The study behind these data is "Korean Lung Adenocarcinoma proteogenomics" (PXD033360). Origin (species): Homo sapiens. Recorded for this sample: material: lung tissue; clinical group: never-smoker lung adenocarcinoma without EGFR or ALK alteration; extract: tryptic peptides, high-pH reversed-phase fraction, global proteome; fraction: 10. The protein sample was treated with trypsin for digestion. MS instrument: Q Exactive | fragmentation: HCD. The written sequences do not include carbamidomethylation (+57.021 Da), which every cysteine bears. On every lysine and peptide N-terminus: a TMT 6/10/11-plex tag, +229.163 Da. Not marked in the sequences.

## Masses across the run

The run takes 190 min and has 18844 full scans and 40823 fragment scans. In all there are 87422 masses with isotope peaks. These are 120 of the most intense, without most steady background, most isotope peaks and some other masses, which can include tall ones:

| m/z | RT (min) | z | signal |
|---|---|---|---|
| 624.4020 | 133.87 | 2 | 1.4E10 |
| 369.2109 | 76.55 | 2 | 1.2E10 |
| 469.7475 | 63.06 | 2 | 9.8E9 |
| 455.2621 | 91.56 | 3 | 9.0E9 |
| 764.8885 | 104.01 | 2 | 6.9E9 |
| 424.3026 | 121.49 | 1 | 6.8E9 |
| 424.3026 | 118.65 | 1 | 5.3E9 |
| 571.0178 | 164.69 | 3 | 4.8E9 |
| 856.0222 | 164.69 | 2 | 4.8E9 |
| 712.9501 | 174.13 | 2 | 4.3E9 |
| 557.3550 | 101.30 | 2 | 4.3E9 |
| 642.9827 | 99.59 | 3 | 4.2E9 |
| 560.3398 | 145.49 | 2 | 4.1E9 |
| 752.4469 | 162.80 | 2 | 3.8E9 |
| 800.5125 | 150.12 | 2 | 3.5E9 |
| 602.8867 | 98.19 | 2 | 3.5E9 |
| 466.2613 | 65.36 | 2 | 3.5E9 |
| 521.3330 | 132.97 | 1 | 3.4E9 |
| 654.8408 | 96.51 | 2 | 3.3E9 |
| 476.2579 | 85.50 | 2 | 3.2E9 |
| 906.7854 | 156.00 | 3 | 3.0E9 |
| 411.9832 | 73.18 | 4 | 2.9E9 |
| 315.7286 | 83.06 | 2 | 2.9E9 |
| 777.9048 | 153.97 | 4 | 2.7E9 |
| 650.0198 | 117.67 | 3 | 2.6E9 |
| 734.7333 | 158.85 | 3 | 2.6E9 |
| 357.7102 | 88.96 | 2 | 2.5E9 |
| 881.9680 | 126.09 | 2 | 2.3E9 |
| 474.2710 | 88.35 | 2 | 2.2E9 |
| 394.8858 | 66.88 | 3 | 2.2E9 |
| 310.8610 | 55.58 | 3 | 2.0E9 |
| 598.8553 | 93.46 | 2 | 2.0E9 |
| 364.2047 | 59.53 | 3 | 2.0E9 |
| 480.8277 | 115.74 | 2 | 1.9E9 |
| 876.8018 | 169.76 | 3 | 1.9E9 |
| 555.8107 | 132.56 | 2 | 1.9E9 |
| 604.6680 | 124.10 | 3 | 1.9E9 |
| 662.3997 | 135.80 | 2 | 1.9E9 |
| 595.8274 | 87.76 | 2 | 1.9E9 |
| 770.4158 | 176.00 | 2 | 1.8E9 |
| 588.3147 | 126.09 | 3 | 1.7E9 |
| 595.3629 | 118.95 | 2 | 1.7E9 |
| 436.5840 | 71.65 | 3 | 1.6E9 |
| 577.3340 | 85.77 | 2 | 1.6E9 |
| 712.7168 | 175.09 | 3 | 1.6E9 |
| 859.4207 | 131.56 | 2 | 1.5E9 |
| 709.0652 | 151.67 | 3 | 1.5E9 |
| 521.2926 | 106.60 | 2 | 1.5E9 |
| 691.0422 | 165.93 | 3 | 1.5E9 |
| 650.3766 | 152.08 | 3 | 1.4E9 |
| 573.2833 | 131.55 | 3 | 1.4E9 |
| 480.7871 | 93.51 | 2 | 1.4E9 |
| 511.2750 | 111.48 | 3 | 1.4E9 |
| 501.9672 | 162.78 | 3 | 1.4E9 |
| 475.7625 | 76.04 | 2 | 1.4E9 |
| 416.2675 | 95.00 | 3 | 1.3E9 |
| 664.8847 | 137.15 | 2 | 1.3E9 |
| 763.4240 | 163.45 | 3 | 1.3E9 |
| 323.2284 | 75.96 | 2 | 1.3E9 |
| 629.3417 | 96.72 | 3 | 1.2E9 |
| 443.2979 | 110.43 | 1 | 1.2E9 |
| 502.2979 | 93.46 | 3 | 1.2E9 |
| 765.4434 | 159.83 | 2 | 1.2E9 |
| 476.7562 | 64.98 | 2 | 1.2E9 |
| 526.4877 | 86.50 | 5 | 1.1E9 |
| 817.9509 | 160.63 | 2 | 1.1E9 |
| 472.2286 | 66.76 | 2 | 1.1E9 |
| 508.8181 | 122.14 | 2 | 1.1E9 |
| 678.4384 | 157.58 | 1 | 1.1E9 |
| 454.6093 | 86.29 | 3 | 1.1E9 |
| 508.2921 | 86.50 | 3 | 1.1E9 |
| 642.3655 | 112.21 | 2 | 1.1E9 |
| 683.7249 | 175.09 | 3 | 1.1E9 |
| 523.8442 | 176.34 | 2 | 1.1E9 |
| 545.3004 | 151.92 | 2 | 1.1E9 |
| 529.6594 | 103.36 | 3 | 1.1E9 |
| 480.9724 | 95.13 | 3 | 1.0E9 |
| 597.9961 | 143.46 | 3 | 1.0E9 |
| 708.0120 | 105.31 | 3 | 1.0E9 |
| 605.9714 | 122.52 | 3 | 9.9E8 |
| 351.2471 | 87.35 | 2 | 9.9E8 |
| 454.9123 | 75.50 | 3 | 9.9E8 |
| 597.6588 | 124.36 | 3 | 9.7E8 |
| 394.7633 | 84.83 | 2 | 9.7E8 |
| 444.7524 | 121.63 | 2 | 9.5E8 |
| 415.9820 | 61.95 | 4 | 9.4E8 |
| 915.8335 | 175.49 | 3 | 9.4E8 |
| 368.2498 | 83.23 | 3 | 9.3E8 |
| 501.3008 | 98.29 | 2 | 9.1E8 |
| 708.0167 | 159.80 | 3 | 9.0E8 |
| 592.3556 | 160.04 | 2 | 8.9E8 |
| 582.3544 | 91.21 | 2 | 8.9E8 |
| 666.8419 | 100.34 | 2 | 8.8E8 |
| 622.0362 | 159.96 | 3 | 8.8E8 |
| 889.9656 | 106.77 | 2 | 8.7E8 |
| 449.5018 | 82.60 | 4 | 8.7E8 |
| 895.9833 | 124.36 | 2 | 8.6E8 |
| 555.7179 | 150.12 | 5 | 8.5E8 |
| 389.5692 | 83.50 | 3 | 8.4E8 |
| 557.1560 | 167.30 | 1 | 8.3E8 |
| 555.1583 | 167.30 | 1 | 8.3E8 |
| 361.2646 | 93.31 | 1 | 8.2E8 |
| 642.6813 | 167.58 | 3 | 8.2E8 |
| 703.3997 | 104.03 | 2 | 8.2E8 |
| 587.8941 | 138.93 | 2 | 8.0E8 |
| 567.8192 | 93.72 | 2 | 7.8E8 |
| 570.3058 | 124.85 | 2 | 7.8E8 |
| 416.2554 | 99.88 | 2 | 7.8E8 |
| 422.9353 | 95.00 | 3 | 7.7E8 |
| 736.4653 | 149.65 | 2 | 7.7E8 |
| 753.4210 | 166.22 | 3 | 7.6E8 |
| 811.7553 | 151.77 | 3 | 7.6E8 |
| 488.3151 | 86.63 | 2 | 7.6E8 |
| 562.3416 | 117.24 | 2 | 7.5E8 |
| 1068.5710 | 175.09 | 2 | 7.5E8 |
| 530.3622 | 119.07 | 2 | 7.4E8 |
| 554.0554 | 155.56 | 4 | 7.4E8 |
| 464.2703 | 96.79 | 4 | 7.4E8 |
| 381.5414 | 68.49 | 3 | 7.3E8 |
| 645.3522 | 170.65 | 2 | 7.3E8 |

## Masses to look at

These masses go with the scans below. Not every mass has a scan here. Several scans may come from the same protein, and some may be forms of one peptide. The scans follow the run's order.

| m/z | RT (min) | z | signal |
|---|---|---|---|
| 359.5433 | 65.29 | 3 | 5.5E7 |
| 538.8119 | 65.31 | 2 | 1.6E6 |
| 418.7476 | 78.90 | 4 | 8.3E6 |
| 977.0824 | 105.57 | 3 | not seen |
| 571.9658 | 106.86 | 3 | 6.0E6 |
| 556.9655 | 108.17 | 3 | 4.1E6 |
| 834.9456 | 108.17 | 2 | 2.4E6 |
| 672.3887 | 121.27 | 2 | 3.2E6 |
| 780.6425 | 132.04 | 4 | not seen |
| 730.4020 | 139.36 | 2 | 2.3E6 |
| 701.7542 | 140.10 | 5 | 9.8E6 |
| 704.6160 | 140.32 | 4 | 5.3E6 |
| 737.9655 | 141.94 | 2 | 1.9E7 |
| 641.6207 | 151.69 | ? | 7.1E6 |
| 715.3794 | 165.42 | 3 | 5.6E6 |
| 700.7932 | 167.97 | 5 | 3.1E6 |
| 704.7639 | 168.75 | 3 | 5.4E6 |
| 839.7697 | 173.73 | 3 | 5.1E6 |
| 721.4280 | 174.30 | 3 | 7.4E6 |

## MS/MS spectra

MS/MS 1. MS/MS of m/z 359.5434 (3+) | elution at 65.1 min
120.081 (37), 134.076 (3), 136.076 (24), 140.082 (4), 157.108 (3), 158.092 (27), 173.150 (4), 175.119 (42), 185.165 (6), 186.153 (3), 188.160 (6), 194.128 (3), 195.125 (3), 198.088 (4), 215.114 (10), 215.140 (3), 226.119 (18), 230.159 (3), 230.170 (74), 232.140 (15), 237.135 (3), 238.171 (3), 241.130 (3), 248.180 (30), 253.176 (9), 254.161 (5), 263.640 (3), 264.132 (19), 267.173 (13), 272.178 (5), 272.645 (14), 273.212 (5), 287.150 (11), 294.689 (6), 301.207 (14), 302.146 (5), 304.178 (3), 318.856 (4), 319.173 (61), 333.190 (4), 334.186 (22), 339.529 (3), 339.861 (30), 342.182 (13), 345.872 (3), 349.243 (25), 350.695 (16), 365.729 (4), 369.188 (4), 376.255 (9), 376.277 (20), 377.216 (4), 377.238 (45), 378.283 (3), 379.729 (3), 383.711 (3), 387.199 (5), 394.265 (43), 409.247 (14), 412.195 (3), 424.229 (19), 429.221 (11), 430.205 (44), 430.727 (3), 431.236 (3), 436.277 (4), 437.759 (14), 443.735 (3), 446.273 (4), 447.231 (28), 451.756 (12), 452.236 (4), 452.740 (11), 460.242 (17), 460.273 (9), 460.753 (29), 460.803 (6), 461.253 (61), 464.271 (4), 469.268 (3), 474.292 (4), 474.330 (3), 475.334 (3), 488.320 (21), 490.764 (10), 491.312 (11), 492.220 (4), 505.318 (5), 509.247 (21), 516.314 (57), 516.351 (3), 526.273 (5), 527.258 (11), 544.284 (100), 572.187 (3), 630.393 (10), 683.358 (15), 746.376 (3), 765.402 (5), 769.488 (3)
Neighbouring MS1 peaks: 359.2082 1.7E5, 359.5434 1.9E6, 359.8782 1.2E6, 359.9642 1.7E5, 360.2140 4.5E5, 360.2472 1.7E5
Top hit: FRPQSGR
Confidence: 99%
Peak identities: 120.081 is immonium F | 157.108 is y1-H2O | 158.092 is y1-NH3 | 175.119 is y1 | 215.114 is y2-NH3 | 226.119 is internal PQ | 230.170 is cleaved tag | 232.140 is y2 | 254.161 is internal RP | 263.640 is y5-H2O^2+ | 264.132 is y5-NH3^2+ | 267.173 is b2^2+ | 272.645 is y5^2+ | 302.146 is y3-NH3 | 319.173 is y3 | 342.182 is y6-NH3^2+ | 349.243 is a1 | 350.695 is y6^2+ | 377.238 is b1 | 379.729 is b4^2+ | 429.221 is y4-H2O | 430.205 is y4-NH3 | 447.231 is y4 | 451.756 is b6^2+ | 516.314 is b2-NH3 | 526.273 is y5-H2O | 527.258 is y5-NH3 | 544.284 is y5 | 630.393 is b3 | 683.358 is y6-NH3

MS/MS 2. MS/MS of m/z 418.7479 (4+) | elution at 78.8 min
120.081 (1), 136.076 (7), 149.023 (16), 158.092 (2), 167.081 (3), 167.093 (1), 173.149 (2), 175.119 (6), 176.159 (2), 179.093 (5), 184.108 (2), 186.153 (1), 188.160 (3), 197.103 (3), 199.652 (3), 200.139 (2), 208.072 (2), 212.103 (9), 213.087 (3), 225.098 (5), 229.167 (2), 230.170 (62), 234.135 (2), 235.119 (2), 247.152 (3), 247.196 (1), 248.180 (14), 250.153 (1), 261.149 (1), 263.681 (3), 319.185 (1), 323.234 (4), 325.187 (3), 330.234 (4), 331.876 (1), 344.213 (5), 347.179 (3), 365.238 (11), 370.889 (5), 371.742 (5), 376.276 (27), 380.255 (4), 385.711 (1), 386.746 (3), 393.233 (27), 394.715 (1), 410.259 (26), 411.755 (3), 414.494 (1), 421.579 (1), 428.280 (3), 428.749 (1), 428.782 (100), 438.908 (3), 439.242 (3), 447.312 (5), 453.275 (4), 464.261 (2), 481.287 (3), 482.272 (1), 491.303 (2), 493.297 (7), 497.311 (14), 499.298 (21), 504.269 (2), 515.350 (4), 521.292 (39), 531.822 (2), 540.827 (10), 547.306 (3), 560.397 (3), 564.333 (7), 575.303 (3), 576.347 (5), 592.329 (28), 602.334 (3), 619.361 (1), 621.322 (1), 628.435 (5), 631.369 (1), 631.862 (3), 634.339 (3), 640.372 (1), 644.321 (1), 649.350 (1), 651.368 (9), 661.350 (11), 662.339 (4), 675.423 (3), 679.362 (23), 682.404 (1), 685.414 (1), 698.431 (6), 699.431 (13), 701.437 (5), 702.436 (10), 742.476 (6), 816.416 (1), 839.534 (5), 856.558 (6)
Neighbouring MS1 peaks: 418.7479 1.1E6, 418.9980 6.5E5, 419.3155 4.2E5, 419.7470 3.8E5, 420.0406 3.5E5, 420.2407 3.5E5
Top hit: YQASHPNLRK
Confidence: 99%
Peak identities: 136.076 is immonium Y | 184.108 is internal PN-CO | 197.103 is internal SH-CO | 212.103 is internal PN | 225.098 is internal SH | 230.170 is cleaved tag | 235.119 is internal HP | 323.234 is y3^2+ | 325.187 is internal PNL | 331.876 is y6^3+ | 365.238 is a1 | 371.742 is y4-NH3^2+ | 376.276 is y1 | 380.255 is y4^2+ | 393.233 is b1 | 414.494 is parent-NH3^4+ | 428.782 is y5^2+ | 481.287 is internal PNLR | 493.297 is a2 | 497.311 is y6^2+ | 504.269 is b2-NH3 | 515.350 is y2-NH3 | 521.292 is b2 | 531.822 is y7-H2O^2+ | 540.827 is y7^2+ | 564.333 is a3 | 575.303 is b3-NH3 | 576.347 is y8^2+ | 592.329 is b3 | 628.435 is y3-NH3 | 631.369 is y9-H2O^2+ | 631.862 is y9-NH3^2+ | 640.372 is y9^2+ | 651.368 is a4 | 661.350 is b4-H2O | 662.339 is b4-NH3 | 679.362 is b4 | 742.476 is y4-NH3 | 816.416 is b5 | 839.534 is y5-NH3 | 856.558 is y5

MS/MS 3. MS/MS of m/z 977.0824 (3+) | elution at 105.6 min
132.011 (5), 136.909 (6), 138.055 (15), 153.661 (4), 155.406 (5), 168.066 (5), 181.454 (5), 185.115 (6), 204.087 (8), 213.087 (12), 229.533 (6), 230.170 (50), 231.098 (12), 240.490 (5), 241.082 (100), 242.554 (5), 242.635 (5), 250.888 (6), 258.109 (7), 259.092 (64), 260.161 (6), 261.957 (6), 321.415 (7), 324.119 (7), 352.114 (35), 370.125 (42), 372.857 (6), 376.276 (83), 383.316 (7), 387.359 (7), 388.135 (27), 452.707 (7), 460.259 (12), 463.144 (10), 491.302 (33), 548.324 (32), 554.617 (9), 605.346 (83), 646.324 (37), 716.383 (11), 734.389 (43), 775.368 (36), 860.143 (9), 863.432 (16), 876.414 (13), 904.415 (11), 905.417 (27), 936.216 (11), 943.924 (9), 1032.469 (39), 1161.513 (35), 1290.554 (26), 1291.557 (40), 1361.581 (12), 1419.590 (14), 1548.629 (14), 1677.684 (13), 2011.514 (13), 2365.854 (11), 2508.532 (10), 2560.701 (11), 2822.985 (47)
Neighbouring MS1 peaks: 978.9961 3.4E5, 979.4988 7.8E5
Top hit: TEGEEEQEEEEEEEEEEGGDK isolated at M+2
Confidence: 99%
Peak identities: 230.170 is cleaved tag | 231.098 is internal EE-CO | 241.082 is internal EE-H2O | 258.109 is internal EQ | 259.092 is internal EE | 370.125 is internal EEE-H2O | 376.276 is y1 | 388.135 is internal EEE | 460.259 is b2 | 491.302 is y2 | 548.324 is y3 | 605.346 is y4 | 646.324 is b4 | 716.383 is y5-H2O | 734.389 is y5 | 775.368 is b5 | 863.432 is y6 | 876.414 is a6 | 904.415 is b6 | 905.417 is b6 isotope | 1032.469 is b7 | 1161.513 is b8 | 1290.554 is b9 | 1291.557 is b9 isotope | 1361.581 is y10-H2O | 1419.590 is b10 | 1548.629 is b11 | 1677.684 is b12

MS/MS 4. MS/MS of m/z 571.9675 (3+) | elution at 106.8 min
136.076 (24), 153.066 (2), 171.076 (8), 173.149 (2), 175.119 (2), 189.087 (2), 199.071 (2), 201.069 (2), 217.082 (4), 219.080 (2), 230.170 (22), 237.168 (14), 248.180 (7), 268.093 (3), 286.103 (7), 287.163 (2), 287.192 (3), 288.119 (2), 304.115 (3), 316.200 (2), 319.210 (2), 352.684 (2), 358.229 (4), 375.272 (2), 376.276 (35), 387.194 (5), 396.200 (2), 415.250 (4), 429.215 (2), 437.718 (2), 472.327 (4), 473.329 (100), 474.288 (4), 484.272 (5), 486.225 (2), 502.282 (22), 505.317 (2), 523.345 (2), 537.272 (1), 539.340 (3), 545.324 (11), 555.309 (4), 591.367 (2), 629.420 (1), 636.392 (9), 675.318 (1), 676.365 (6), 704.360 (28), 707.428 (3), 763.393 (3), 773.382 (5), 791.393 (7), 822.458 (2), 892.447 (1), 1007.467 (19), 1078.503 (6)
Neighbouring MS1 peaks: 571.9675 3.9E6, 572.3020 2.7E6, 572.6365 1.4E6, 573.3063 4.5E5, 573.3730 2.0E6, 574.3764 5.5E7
Top hit: GAGSAMSTDAYPK
Confidence: 99%
Peak identities: 136.076 is immonium Y | 171.076 is internal ST-H2O | 189.087 is internal ST | 199.071 is internal TD-H2O | 201.069 is internal MS-H2O | 217.082 is internal TD | 219.080 is internal MS | 230.170 is cleaved tag | 237.168 is y2^2+ | 286.103 is internal STD-H2O | 287.192 is b1 | 288.119 is internal TDA | 304.115 is internal STD | 358.229 is b2 | 376.276 is y1 | 415.250 is b3 | 473.329 is y2 | 474.288 is a4 | 484.272 is b4-H2O | 502.282 is b4 | 555.309 is b5-H2O | 636.392 is y3 | 676.365 is a6 | 704.360 is b6 | 707.428 is y4 | 763.393 is a7 | 773.382 is b7-H2O | 791.393 is b7 | 822.458 is y5 | 892.447 is b8 | 1007.467 is b9 | 1078.503 is b10

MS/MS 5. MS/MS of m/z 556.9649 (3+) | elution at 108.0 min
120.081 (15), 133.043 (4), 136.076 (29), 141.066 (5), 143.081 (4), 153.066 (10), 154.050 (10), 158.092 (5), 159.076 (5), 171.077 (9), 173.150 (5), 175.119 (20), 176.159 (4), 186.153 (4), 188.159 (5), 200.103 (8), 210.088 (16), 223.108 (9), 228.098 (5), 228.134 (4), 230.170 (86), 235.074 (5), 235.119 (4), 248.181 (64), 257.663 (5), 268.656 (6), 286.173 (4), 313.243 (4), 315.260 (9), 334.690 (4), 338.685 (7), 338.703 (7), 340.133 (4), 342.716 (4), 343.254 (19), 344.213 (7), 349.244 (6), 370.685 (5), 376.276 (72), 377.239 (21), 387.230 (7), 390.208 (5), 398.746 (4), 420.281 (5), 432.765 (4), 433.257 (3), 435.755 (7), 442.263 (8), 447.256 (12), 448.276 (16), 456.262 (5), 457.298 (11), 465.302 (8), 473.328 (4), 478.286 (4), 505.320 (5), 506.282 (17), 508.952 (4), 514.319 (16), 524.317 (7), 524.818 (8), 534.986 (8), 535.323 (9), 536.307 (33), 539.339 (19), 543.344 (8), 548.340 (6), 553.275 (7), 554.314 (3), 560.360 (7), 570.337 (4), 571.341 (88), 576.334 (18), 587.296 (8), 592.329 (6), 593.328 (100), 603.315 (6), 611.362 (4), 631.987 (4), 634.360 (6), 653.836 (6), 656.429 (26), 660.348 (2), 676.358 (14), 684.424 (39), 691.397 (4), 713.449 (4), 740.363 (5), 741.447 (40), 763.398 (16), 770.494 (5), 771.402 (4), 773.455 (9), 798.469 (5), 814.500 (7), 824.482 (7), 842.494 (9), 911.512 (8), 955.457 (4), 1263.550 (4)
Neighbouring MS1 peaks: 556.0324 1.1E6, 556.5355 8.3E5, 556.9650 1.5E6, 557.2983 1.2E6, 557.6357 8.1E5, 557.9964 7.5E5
Top hit: LNGGLGTSM[Oxidation]GCK
Confidence: 99%
Peak identities: 133.043 is immonium C(cam) | 228.134 is internal GGL | 230.170 is cleaved tag | 268.656 is y2^2+ | 315.260 is a1 | 338.685 is y4-CH4SO^2+ | 343.254 is b1 | 370.685 is y4^2+ | 376.276 is y1 | 457.298 is b2 | 514.319 is b3 | 536.307 is y2 | 543.344 is a4 | 554.314 is b4-NH3 | 571.341 is b4 | 593.328 is y3 | 656.429 is a5 | 684.424 is b5 | 713.449 is a6 | 740.363 is y4 | 741.447 is b6 | 763.398 is y5-CH4SO | 814.500 is a7 | 824.482 is b7-H2O | 842.494 is b7 | 911.512 is b8-H2O

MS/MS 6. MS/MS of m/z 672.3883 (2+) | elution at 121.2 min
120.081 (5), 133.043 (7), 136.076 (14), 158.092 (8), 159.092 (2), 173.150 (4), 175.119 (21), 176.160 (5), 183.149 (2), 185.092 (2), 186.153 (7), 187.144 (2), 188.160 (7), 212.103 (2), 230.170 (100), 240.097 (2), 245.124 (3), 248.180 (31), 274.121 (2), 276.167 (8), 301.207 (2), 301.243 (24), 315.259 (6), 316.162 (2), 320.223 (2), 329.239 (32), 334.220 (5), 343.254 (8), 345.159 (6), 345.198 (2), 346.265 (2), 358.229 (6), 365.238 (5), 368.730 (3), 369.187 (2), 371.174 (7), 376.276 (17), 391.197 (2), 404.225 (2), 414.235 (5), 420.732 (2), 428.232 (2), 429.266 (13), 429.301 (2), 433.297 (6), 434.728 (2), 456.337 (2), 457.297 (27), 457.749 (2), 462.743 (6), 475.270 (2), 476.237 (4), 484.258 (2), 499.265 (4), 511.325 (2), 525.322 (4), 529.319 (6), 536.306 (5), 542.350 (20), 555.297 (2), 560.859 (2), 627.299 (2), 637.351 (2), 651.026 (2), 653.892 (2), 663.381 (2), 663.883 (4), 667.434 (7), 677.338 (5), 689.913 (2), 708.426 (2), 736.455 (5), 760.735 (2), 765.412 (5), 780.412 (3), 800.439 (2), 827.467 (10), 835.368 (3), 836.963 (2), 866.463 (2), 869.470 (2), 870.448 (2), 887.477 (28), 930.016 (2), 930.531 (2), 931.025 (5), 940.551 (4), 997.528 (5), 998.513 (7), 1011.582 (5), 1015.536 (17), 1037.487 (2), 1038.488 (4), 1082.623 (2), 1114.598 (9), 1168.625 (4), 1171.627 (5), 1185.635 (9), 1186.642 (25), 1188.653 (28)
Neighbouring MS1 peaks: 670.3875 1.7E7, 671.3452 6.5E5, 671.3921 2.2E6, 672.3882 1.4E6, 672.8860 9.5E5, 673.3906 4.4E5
Top hit: VQPICLAASR
Confidence: 99%
Peak identities: 133.043 is immonium C(cam) | 158.092 is y1-NH3 | 175.119 is y1 | 230.170 is cleaved tag | 245.124 is y2-NH3 | 301.243 is a1 | 316.162 is y3-NH3 | 329.239 is b1 | 345.159 is internal CLA | 371.174 is internal PIC | 404.225 is y4 | 429.301 is a2 | 457.297 is b2 | 484.258 is internal PICL | 499.265 is y9-H2O^2+ | 555.297 is internal PICLA | 663.381 is parent-H2O^2+ | 667.434 is b4 | 677.338 is y6 | 827.467 is b5 | 869.470 is y8-H2O | 870.448 is y8-NH3 | 887.477 is y8 | 940.551 is b6 | 997.528 is y9-H2O | 998.513 is y9-NH3 | 1011.582 is b7 | 1015.536 is y9 | 1082.623 is b8

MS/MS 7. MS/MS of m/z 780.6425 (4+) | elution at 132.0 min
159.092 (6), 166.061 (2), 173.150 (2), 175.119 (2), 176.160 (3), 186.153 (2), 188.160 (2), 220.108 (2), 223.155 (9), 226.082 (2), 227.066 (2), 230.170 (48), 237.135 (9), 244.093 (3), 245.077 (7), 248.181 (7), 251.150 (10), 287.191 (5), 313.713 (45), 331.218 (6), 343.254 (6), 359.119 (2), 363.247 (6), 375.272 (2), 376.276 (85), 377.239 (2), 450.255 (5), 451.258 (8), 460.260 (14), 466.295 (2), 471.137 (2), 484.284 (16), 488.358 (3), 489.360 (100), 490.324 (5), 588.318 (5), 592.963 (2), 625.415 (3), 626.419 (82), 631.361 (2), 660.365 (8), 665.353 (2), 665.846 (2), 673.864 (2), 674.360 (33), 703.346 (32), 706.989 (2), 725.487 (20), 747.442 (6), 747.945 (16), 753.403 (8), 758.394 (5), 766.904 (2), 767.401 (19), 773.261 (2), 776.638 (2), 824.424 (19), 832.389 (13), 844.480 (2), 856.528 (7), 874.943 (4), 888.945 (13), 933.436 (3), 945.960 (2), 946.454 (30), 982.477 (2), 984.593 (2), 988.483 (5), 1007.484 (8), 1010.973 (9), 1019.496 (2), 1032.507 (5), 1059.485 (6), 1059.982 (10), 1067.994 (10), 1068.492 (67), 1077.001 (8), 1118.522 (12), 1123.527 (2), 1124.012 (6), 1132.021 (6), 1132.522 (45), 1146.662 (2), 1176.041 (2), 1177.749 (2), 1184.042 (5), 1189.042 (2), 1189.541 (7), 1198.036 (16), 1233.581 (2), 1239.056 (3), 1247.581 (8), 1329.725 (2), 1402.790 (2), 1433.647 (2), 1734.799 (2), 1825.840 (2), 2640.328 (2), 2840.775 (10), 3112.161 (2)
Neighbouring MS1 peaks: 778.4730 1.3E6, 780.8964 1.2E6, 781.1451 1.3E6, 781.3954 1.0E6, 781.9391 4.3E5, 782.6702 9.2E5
Top hit: TEQDETGKWNEDEDQMVHLK
Confidence: 99%
Peak identities: 159.092 is immonium W | 223.155 is internal HL-CO | 227.066 is internal DE-H2O | 230.170 is cleaved tag | 237.135 is internal VH | 244.093 is internal QD | 245.077 is internal DE | 251.150 is internal HL | 313.713 is y3^2+ | 331.218 is b1 | 359.119 is internal NED | 363.247 is y4^2+ | 376.276 is y1 | 460.260 is b2 | 484.284 is y6-NH3^2+ | 489.360 is y2 | 588.318 is b3 | 626.419 is y3 | 665.353 is b8-H2O^2+ | 665.846 is b8-NH3^2+ | 674.360 is b8^2+ | 703.346 is b4 | 725.487 is y4 | 758.394 is b9-H2O^2+ | 767.401 is b9^2+ | 824.424 is b10^2+ | 832.389 is b5 | 856.528 is y5 | 888.945 is b11^2+ | 933.436 is b6 | 946.454 is b12^2+ | 984.593 is y6 | 1010.973 is b13^2+ | 1059.485 is b14-H2O^2+ | 1059.982 is b14-NH3^2+ | 1068.492 is b14^2+ | 1124.012 is b15-NH3^2+ | 1132.522 is b15^2+ | 1189.042 is b16-H2O^2+ | 1198.036 is b16^2+ | 1239.056 is b17-NH3^2+ | 1247.581 is b17^2+

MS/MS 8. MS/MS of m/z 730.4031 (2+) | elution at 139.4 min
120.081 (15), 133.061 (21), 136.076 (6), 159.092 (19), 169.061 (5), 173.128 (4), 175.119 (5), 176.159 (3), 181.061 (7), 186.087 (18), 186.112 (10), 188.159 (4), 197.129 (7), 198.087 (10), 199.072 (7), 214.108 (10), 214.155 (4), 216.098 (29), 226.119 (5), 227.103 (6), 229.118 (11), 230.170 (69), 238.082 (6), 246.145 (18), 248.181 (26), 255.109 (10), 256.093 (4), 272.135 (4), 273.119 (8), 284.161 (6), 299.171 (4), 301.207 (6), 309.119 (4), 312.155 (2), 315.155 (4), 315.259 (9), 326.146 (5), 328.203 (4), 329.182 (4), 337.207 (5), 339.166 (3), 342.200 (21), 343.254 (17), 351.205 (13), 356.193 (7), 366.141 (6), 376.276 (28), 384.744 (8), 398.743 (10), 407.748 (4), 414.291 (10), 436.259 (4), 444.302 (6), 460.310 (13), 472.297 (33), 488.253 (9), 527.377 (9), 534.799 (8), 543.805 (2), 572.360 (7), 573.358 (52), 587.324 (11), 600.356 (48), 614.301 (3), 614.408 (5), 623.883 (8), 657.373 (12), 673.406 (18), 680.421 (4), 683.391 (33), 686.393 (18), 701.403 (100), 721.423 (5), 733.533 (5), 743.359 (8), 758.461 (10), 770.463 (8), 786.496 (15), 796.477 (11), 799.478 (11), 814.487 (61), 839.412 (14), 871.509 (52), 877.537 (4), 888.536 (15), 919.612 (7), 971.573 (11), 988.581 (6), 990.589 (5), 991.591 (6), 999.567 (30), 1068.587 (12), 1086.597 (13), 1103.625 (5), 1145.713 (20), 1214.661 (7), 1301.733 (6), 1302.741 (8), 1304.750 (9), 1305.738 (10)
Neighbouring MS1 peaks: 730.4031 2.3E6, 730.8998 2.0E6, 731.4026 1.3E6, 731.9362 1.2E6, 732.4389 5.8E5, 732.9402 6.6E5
Top hit: LEQTLGQSQLN
Confidence: 99%
Peak identities: 133.061 is y1 | 229.118 is y2-NH3 | 230.170 is cleaved tag | 246.145 is y2 | 255.109 is internal GQS-H2O | 273.119 is internal GQS | 299.171 is internal LGQ | 315.259 is a1 | 329.182 is internal SQL | 343.254 is b1 | 356.193 is y3-H2O | 444.302 is a2 | 472.297 is b2 | 572.360 is a3 | 600.356 is b3 | 673.406 is a4 | 683.391 is b4-H2O | 701.403 is b4 | 786.496 is a5 | 796.477 is b5-H2O | 814.487 is b5 | 871.509 is b6 | 971.573 is a7 | 999.567 is b7 | 1068.587 is b8-H2O | 1086.597 is b8 | 1214.661 is b9

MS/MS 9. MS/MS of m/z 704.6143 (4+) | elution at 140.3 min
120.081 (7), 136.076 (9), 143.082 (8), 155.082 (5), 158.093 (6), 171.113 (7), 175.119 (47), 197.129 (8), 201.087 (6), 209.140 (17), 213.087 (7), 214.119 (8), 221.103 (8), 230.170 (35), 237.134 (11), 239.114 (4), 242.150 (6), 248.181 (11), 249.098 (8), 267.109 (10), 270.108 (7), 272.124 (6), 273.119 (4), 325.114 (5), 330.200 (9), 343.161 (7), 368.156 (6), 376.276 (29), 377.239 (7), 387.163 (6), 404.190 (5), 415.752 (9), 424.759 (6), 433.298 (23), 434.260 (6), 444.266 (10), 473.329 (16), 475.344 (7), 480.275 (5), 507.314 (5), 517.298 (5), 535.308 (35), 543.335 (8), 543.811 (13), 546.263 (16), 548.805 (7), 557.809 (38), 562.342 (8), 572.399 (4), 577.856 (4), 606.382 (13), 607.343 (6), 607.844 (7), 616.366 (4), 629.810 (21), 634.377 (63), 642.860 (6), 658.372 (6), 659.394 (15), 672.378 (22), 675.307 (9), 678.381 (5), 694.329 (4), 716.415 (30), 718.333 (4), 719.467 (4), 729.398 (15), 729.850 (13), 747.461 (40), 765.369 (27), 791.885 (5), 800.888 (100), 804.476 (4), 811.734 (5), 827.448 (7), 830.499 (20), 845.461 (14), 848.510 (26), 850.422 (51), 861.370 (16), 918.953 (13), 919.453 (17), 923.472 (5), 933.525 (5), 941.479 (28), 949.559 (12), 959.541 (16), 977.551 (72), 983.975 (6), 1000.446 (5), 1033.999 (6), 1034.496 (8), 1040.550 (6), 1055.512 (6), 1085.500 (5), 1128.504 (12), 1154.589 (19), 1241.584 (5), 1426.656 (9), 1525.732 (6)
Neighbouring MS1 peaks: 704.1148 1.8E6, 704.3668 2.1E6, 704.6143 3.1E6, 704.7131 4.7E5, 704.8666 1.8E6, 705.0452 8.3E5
Top hit: FGTVLTEHVAAAELGARGEEAAGGDR isolated at M+2
Confidence: 99%
Peak identities: 120.081 is immonium F | 143.082 is internal AA | 158.093 is y1-NH3 | 171.113 is internal VA | 175.119 is y1 | 201.087 is internal AE | 209.140 is internal HV-CO | 214.119 is internal AAA | 230.170 is cleaved tag | 237.134 is internal HV | 239.114 is internal EH-CO | 242.150 is internal VAA | 249.098 is internal EH-H2O | 267.109 is internal EH | 272.124 is internal AAE | 273.119 is y2-NH3 | 343.161 is internal AAAE | 368.156 is internal TEH | 377.239 is b1 | 387.163 is y4-NH3 | 404.190 is y4 | 434.260 is b2 | 507.314 is a3 | 517.298 is b3-H2O | 535.308 is b3 | 546.263 is y6 | 548.805 is b8-H2O^2+ | 557.809 is b8^2+ | 606.382 is a4 | 607.343 is b9^2+ | 607.844 is b9^2+ isotope | 616.366 is b4-H2O | 629.810 is y13^2+ | 634.377 is b4 | 642.860 is b10^2+ | 675.307 is y7 | 678.381 is b11^2+ | 694.329 is y14^2+ | 719.467 is a5 | 729.850 is y15^2+ | 747.461 is b5 | 765.369 is y16^2+ | 791.885 is y17-H2O^2+ | 800.888 is y17^2+ | 830.499 is b6-H2O | 848.510 is b6 | 850.422 is y18^2+ | 861.370 is y9 | 918.953 is y19^2+ | 919.453 is y19^2+ isotope | 949.559 is a7 | 959.541 is b7-H2O | 977.551 is b7 | 1000.446 is y10-NH3 | 1033.999 is y21^2+ | 1034.496 is y21^2+ isotope | 1128.504 is y12-NH3 | 1241.584 is y13-NH3

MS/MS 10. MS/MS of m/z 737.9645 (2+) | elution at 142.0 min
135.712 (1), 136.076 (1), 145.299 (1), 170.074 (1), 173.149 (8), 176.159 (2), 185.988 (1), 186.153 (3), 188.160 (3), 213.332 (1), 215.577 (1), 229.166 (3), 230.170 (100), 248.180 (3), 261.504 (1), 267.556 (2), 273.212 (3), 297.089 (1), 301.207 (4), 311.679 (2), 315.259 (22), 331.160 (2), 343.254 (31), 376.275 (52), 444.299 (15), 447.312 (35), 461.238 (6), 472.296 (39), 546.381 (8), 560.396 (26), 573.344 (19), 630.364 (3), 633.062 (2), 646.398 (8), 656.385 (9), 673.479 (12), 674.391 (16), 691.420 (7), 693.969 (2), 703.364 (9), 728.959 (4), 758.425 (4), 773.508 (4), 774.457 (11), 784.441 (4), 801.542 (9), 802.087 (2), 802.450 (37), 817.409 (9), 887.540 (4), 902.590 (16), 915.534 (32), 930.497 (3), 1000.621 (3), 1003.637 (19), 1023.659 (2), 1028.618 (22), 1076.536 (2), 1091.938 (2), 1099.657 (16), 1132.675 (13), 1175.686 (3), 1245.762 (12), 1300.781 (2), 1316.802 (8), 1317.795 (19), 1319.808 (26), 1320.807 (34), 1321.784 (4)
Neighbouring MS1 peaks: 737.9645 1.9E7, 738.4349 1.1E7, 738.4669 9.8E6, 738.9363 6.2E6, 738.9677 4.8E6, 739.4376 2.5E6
Top hit: LETTQLLAK
Confidence: 99%
Peak identities: 230.170 is cleaved tag | 315.259 is a1 | 331.160 is internal TTQ | 343.254 is b1 | 376.275 is y1 | 444.299 is a2 | 447.312 is y2 | 472.296 is b2 | 560.396 is y3 | 573.344 is b3 | 646.398 is a4 | 656.385 is b4-H2O | 673.479 is y4 | 674.391 is b4 | 728.959 is parent-H2O^2+ | 774.457 is a5 | 784.441 is b5-H2O | 801.542 is y5 | 802.450 is b5 | 887.540 is a6 | 902.590 is y6 | 915.534 is b6 | 1000.621 is a7 | 1003.637 is y7 | 1028.618 is b7 | 1099.657 is b8 | 1132.675 is y8
Likely also present: ACLENLGLK [z=2] - 461.238 is b2 | 546.381 is y3 | 703.364 is b4 | 773.508 is y5 | 817.409 is b5 | 930.497 is b6

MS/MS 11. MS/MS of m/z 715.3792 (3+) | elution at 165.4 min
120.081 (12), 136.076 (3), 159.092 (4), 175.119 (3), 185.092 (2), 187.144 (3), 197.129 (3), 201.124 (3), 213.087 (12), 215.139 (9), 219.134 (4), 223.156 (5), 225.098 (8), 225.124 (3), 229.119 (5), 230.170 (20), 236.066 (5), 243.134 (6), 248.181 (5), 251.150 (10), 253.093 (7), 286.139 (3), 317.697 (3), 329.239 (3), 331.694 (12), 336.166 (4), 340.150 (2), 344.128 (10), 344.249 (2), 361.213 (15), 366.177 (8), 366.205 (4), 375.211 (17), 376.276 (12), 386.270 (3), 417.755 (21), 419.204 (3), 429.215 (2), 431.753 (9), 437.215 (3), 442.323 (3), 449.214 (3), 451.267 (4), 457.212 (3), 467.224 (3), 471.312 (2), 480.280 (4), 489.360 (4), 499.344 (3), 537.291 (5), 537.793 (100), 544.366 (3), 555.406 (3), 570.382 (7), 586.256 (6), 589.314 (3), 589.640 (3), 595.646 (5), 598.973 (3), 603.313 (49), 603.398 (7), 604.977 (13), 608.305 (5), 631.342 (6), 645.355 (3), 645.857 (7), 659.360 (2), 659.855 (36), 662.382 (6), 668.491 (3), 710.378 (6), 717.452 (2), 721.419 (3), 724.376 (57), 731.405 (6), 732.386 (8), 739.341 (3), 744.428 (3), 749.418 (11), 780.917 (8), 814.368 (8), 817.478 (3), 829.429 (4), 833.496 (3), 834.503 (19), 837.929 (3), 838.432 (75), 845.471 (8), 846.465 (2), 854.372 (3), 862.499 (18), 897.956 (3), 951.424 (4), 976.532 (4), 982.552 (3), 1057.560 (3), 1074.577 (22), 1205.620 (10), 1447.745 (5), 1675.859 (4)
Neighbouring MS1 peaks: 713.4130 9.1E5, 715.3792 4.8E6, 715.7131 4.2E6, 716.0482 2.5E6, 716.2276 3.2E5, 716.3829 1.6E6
Top hit: RFESIPDMLELDHLTV
Confidence: 99%
Peak identities: 120.081 is immonium F | 185.092 is internal PD-CO | 187.144 is internal LT-CO | 197.129 is internal LT-H2O | 201.124 is y2-H2O | 213.087 is internal PD | 215.139 is internal LT | 219.134 is y2 | 223.156 is internal HL-CO | 225.098 is internal DH-CO | 225.124 is internal LE-H2O | 229.119 is internal LD | 230.170 is cleaved tag | 243.134 is internal LE | 251.150 is internal HL | 253.093 is internal DH | 331.694 is b3^2+ | 344.128 is internal PDM | 366.177 is internal LDH | 366.205 is b4-H2O^2+ | 375.211 is b4^2+ | 386.270 is b1 | 431.753 is b5^2+ | 451.267 is y4-H2O | 457.212 is internal IPDM | 467.224 is internal DHLT | 480.280 is b6^2+ | 537.793 is b7^2+ | 586.256 is internal PDMLE | 603.313 is b8^2+ | 645.355 is b3-NH3 | 659.855 is b9^2+ | 662.382 is b3 | 721.419 is a4 | 724.376 is b10^2+ | 731.405 is b4-H2O | 732.386 is b4-NH3 | 749.418 is b4 | 780.917 is b11^2+ | 829.429 is b12-H2O^2+ | 834.503 is a5 | 838.432 is b12^2+ | 845.471 is b5-NH3 | 862.499 is b5 | 897.956 is b13-H2O^2+ | 1057.560 is b7-NH3 | 1074.577 is b7 | 1205.620 is b8 | 1447.745 is b10 | 1675.859 is b12

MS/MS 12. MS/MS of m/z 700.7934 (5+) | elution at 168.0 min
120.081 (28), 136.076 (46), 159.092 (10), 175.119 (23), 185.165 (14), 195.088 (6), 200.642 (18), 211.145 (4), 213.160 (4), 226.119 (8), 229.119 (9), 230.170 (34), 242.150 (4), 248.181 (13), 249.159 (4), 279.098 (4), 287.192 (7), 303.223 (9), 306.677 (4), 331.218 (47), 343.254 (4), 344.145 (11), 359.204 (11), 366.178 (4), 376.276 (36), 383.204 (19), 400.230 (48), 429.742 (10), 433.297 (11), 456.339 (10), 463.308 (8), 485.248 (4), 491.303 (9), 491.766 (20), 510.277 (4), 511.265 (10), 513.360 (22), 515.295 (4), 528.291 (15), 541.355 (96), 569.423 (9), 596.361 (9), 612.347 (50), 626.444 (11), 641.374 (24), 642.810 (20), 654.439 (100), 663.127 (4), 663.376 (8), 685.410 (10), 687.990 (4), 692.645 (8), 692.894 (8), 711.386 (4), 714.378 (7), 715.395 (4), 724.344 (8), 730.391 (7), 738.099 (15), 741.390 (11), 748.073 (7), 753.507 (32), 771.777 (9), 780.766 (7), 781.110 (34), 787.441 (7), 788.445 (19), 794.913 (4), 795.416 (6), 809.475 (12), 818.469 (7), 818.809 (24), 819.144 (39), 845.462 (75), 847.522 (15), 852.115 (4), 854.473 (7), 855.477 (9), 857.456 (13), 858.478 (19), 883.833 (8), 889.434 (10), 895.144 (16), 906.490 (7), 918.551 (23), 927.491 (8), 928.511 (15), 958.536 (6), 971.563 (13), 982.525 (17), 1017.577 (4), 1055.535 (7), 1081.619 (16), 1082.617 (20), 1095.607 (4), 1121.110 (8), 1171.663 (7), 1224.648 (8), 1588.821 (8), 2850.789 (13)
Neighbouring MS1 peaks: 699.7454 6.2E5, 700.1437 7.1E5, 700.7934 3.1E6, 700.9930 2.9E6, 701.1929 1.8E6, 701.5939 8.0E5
Top hit: TPLLVLDDVELM[Oxidation]PRPLLDELHGFLQPQR
Confidence: 90%
Peak identities: 120.081 is immonium F | 175.119 is y1 | 185.165 is internal LV-CO | 195.088 is internal HG | 211.145 is internal PL | 213.160 is internal LV | 226.119 is internal QP | 229.119 is internal LD | 230.170 is cleaved tag | 242.150 is internal LQ | 303.223 is a1 | 331.218 is b1 | 344.145 is internal LDD | 383.204 is y3-NH3 | 400.230 is y3 | 491.766 is y8^2+ | 510.277 is y4-H2O | 511.265 is y4-NH3 | 513.360 is a3 | 528.291 is y4 | 541.355 is b3 | 626.444 is a4 | 641.374 is y5 | 654.439 is b4 | 687.990 is parent-CH4SO^5+ | 753.507 is b5 | 788.445 is y6 | 845.462 is y7 | 958.536 is y16^2+ | 982.525 is y8 | 1095.607 is y9 | 1224.648 is y10

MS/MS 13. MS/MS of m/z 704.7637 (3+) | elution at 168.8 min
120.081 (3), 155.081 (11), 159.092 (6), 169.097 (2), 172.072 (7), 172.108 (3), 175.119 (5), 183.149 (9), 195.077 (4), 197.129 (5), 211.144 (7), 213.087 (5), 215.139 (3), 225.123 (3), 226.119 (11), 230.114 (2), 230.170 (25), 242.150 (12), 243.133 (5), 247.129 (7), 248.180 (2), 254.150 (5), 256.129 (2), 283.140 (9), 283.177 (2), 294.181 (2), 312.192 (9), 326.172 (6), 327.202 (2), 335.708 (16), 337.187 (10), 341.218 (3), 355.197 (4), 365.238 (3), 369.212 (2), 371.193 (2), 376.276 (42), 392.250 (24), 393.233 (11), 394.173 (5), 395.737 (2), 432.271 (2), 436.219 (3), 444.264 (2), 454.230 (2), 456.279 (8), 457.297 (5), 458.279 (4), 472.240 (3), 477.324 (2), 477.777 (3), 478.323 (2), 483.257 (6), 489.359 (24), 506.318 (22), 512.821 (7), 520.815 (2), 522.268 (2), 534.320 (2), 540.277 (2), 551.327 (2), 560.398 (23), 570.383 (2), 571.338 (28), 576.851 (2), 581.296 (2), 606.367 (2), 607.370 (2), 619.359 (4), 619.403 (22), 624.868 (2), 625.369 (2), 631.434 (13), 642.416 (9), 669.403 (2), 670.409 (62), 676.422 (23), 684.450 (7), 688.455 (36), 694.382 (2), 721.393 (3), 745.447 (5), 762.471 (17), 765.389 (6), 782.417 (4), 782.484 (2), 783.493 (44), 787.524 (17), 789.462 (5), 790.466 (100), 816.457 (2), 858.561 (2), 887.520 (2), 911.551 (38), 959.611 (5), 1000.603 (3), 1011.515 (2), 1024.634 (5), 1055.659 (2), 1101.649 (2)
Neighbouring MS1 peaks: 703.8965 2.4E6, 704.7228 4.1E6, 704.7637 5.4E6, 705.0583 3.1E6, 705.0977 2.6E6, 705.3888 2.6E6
Top hit: GGLNVIQLETAVGAAIK
Confidence: 99%
Peak identities: 230.170 is cleaved tag | 327.202 is internal LNV | 341.218 is internal VIQ | 371.193 is internal QLE | 376.276 is y1 | 457.297 is b3 | 472.240 is internal QLET | 489.359 is y2 | 560.398 is y3 | 571.338 is b4 | 631.434 is y4 | 642.416 is a5 | 670.409 is b5 | 688.455 is y5 | 762.471 is y13-H2O^2+ | 783.493 is b6 | 787.524 is y6 | 858.561 is y7 | 911.551 is b7 | 959.611 is y8 | 1024.634 is b8

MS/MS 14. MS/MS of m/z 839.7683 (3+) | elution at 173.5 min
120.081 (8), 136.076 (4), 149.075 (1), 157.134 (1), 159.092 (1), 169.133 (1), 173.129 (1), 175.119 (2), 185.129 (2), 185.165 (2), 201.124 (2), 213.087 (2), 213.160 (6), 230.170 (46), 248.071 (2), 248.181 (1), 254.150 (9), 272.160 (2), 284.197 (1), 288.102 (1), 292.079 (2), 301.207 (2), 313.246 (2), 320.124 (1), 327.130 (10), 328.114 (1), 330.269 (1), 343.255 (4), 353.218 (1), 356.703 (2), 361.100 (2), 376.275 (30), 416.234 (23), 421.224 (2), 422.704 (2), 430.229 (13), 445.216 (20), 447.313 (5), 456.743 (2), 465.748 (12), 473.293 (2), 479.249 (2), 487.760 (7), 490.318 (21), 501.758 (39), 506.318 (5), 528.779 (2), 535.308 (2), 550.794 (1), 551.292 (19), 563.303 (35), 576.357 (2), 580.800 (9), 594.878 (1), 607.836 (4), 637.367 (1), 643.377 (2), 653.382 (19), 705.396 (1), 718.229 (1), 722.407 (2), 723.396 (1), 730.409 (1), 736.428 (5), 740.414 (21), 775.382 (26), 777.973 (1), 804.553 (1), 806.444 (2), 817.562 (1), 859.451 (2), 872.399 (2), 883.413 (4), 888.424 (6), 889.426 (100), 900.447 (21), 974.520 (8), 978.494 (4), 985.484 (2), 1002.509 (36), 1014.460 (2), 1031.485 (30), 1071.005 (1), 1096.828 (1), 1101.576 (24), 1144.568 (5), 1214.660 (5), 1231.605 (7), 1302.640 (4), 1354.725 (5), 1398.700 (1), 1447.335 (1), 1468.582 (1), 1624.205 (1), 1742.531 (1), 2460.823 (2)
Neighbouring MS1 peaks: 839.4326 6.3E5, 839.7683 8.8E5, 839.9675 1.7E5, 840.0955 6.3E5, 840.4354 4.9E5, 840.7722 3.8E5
Top hit: ADFPDNIVIASIMCSYNK isolated at M+1
Confidence: 99%
Peak identities: 120.081 is immonium F | 136.076 is immonium Y | 157.134 is internal IA-CO | 173.129 is internal SI-CO | 185.129 is internal IA | 185.165 is internal IV-CO | 201.124 is internal SI | 213.087 is internal PD | 213.160 is internal IV | 230.170 is cleaved tag | 248.071 is internal CS | 254.150 is internal IAS-H2O | 272.160 is internal IAS | 284.197 is internal VIA | 292.079 is internal MC | 301.207 is b1 | 327.130 is internal PDN | 376.275 is y1 | 416.234 is b2 | 473.293 is y2-NH3 | 490.318 is y2 | 535.308 is a3 | 563.303 is b3 | 653.382 is y3 | 722.407 is y4-H2O | 740.414 is y4 | 775.382 is b5 | 872.399 is b6-NH3 | 883.413 is y5-NH3 | 889.426 is b6 | 900.447 is y5 | 974.520 is a7 | 985.484 is b7-NH3 | 1002.509 is b7 | 1014.460 is y6-NH3 | 1031.485 is y6 | 1101.576 is b8 | 1144.568 is y7 | 1214.660 is b9 | 1231.605 is y8 | 1302.640 is y9 | 1354.725 is b11-H2O | 1398.700 is y10-NH3

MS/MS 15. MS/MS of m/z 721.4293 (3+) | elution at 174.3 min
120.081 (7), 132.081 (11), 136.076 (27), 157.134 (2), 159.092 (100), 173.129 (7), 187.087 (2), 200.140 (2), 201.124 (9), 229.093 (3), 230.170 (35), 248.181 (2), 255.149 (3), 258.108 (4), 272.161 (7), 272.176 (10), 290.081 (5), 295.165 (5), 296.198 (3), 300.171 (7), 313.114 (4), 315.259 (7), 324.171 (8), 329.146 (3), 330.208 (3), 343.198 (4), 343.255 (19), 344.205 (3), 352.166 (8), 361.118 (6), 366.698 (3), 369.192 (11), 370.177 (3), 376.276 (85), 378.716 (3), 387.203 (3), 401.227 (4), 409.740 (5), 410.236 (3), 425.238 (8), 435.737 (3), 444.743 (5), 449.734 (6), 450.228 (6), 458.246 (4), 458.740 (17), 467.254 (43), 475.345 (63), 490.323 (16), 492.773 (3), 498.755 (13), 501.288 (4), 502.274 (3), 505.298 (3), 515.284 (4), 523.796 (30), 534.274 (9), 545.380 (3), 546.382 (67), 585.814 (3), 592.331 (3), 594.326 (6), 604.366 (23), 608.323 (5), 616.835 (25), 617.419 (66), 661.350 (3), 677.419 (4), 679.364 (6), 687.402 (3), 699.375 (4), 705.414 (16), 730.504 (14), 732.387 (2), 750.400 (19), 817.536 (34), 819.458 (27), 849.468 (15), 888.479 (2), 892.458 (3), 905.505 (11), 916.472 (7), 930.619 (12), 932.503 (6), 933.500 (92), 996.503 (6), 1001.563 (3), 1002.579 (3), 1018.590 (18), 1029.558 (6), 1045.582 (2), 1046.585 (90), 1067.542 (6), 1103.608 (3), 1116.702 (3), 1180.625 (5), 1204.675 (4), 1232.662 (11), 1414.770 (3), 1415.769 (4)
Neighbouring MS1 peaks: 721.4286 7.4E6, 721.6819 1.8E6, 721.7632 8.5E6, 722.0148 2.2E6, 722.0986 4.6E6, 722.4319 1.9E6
Top hit: IFNTNNLWISLAAVK
Confidence: 99%
Peak identities: 120.081 is immonium F | 159.092 is immonium W | 173.129 is internal IS-CO | 201.124 is internal IS | 229.093 is internal NN | 230.170 is cleaved tag | 272.161 is internal SLA | 272.176 is internal LW-CO | 300.171 is internal LW | 315.259 is a1 | 343.198 is internal SLAA | 343.255 is b1 | 369.192 is internal WIS-H2O | 376.276 is y1 | 387.203 is internal WIS | 475.345 is y2 | 490.323 is b2 | 546.382 is y3 | 604.366 is b3 | 617.419 is y4 | 677.419 is a4 | 687.402 is b4-H2O | 705.414 is b4 | 730.504 is y5 | 817.536 is y6 | 819.458 is b5 | 905.505 is a6 | 916.472 is b6-NH3 | 930.619 is y7 | 933.500 is b6 | 1018.590 is a7 | 1029.558 is b7-NH3 | 1046.585 is b7 | 1116.702 is y8 | 1204.675 is a8 | 1232.662 is b8 | 1414.770 is b10-H2O | 1415.769 is b10-H2O isotope

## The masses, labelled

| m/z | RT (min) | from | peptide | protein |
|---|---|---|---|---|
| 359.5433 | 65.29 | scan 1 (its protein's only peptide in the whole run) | FRPQSGR | DNPH1 (rests on one peptide) |
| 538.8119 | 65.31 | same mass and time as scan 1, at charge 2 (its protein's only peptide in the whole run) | FRPQSGR | DNPH1 (rests on one peptide) |
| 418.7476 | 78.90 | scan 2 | YQASHPNLRK | SNAP29 |
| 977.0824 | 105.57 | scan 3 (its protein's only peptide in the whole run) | TEGEEEQEEEEEEEEEEGGDK isolated at M+2 | CNPY4 (rests on one peptide) |
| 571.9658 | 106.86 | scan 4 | GAGSAMSTDAYPK | SNAP29 |
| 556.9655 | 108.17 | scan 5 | LNGGLGTSM[Oxidation]GCK | UGP2 |
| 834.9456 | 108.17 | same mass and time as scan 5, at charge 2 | LNGGLGTSM[Oxidation]GCK | UGP2 |
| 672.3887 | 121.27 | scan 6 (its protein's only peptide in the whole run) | VQPICLAASR | PAMR1 (or a close relative) (rests on one peptide) |
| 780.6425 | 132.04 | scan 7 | TEQDETGKWNEDEDQMVHLK | DPYD |
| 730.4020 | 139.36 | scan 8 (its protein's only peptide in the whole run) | LEQTLGQSQLN | SLC9A9 (rests on one peptide) |
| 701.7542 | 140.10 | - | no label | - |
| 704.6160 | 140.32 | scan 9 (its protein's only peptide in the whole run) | FGTVLTEHVAAAELGARGEEAAGGDR isolated at M+2 | DNPH1 (rests on one peptide) |
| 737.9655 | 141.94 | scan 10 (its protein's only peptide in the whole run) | LETTQLLAK | SDR39U1 (rests on one peptide) |
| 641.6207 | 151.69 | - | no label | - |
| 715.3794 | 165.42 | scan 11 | RFESIPDMLELDHLTV | UGP2 |
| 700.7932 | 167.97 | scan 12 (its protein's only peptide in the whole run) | TPLLVLDDVELM[Oxidation]PRPLLDELHGFLQPQR | TOR4A (rests on one peptide) |
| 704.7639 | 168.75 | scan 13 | GGLNVIQLETAVGAAIK | UGP2 |
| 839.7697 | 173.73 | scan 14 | ADFPDNIVIASIMCSYNK isolated at M+1 | DPYD |
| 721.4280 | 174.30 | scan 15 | IFNTNNLWISLAAVK | UGP2 |

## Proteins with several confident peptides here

- Scans 1 and 9: 2 peptides of 5-hydroxymethyl-dUMP N-hydrolase (DNPH1, O43598). These scans cover residues 49-74 and 119-125 of its 174 residues.
- Scans 2 and 4: 2 peptides of Synaptosomal-associated protein 29 (SNAP29, O95721). These scans cover residues 160-169 and 179-191 of its 258 residues.
- Scans 5, 11, 13 and 15: 4 peptides of UTP--glucose-1-phosphate uridylyltransferase (UGP2, Q16851). These scans cover residues 113-124, 326-340, 361-377 and 445-460 of its 508 residues.
- Scans 7 and 14: 2 peptides of Dihydropyrimidine dehydrogenase [NADP(+)] (DPYD, Q12882). These scans cover residues 411-430 and 630-647 of its 1025 residues.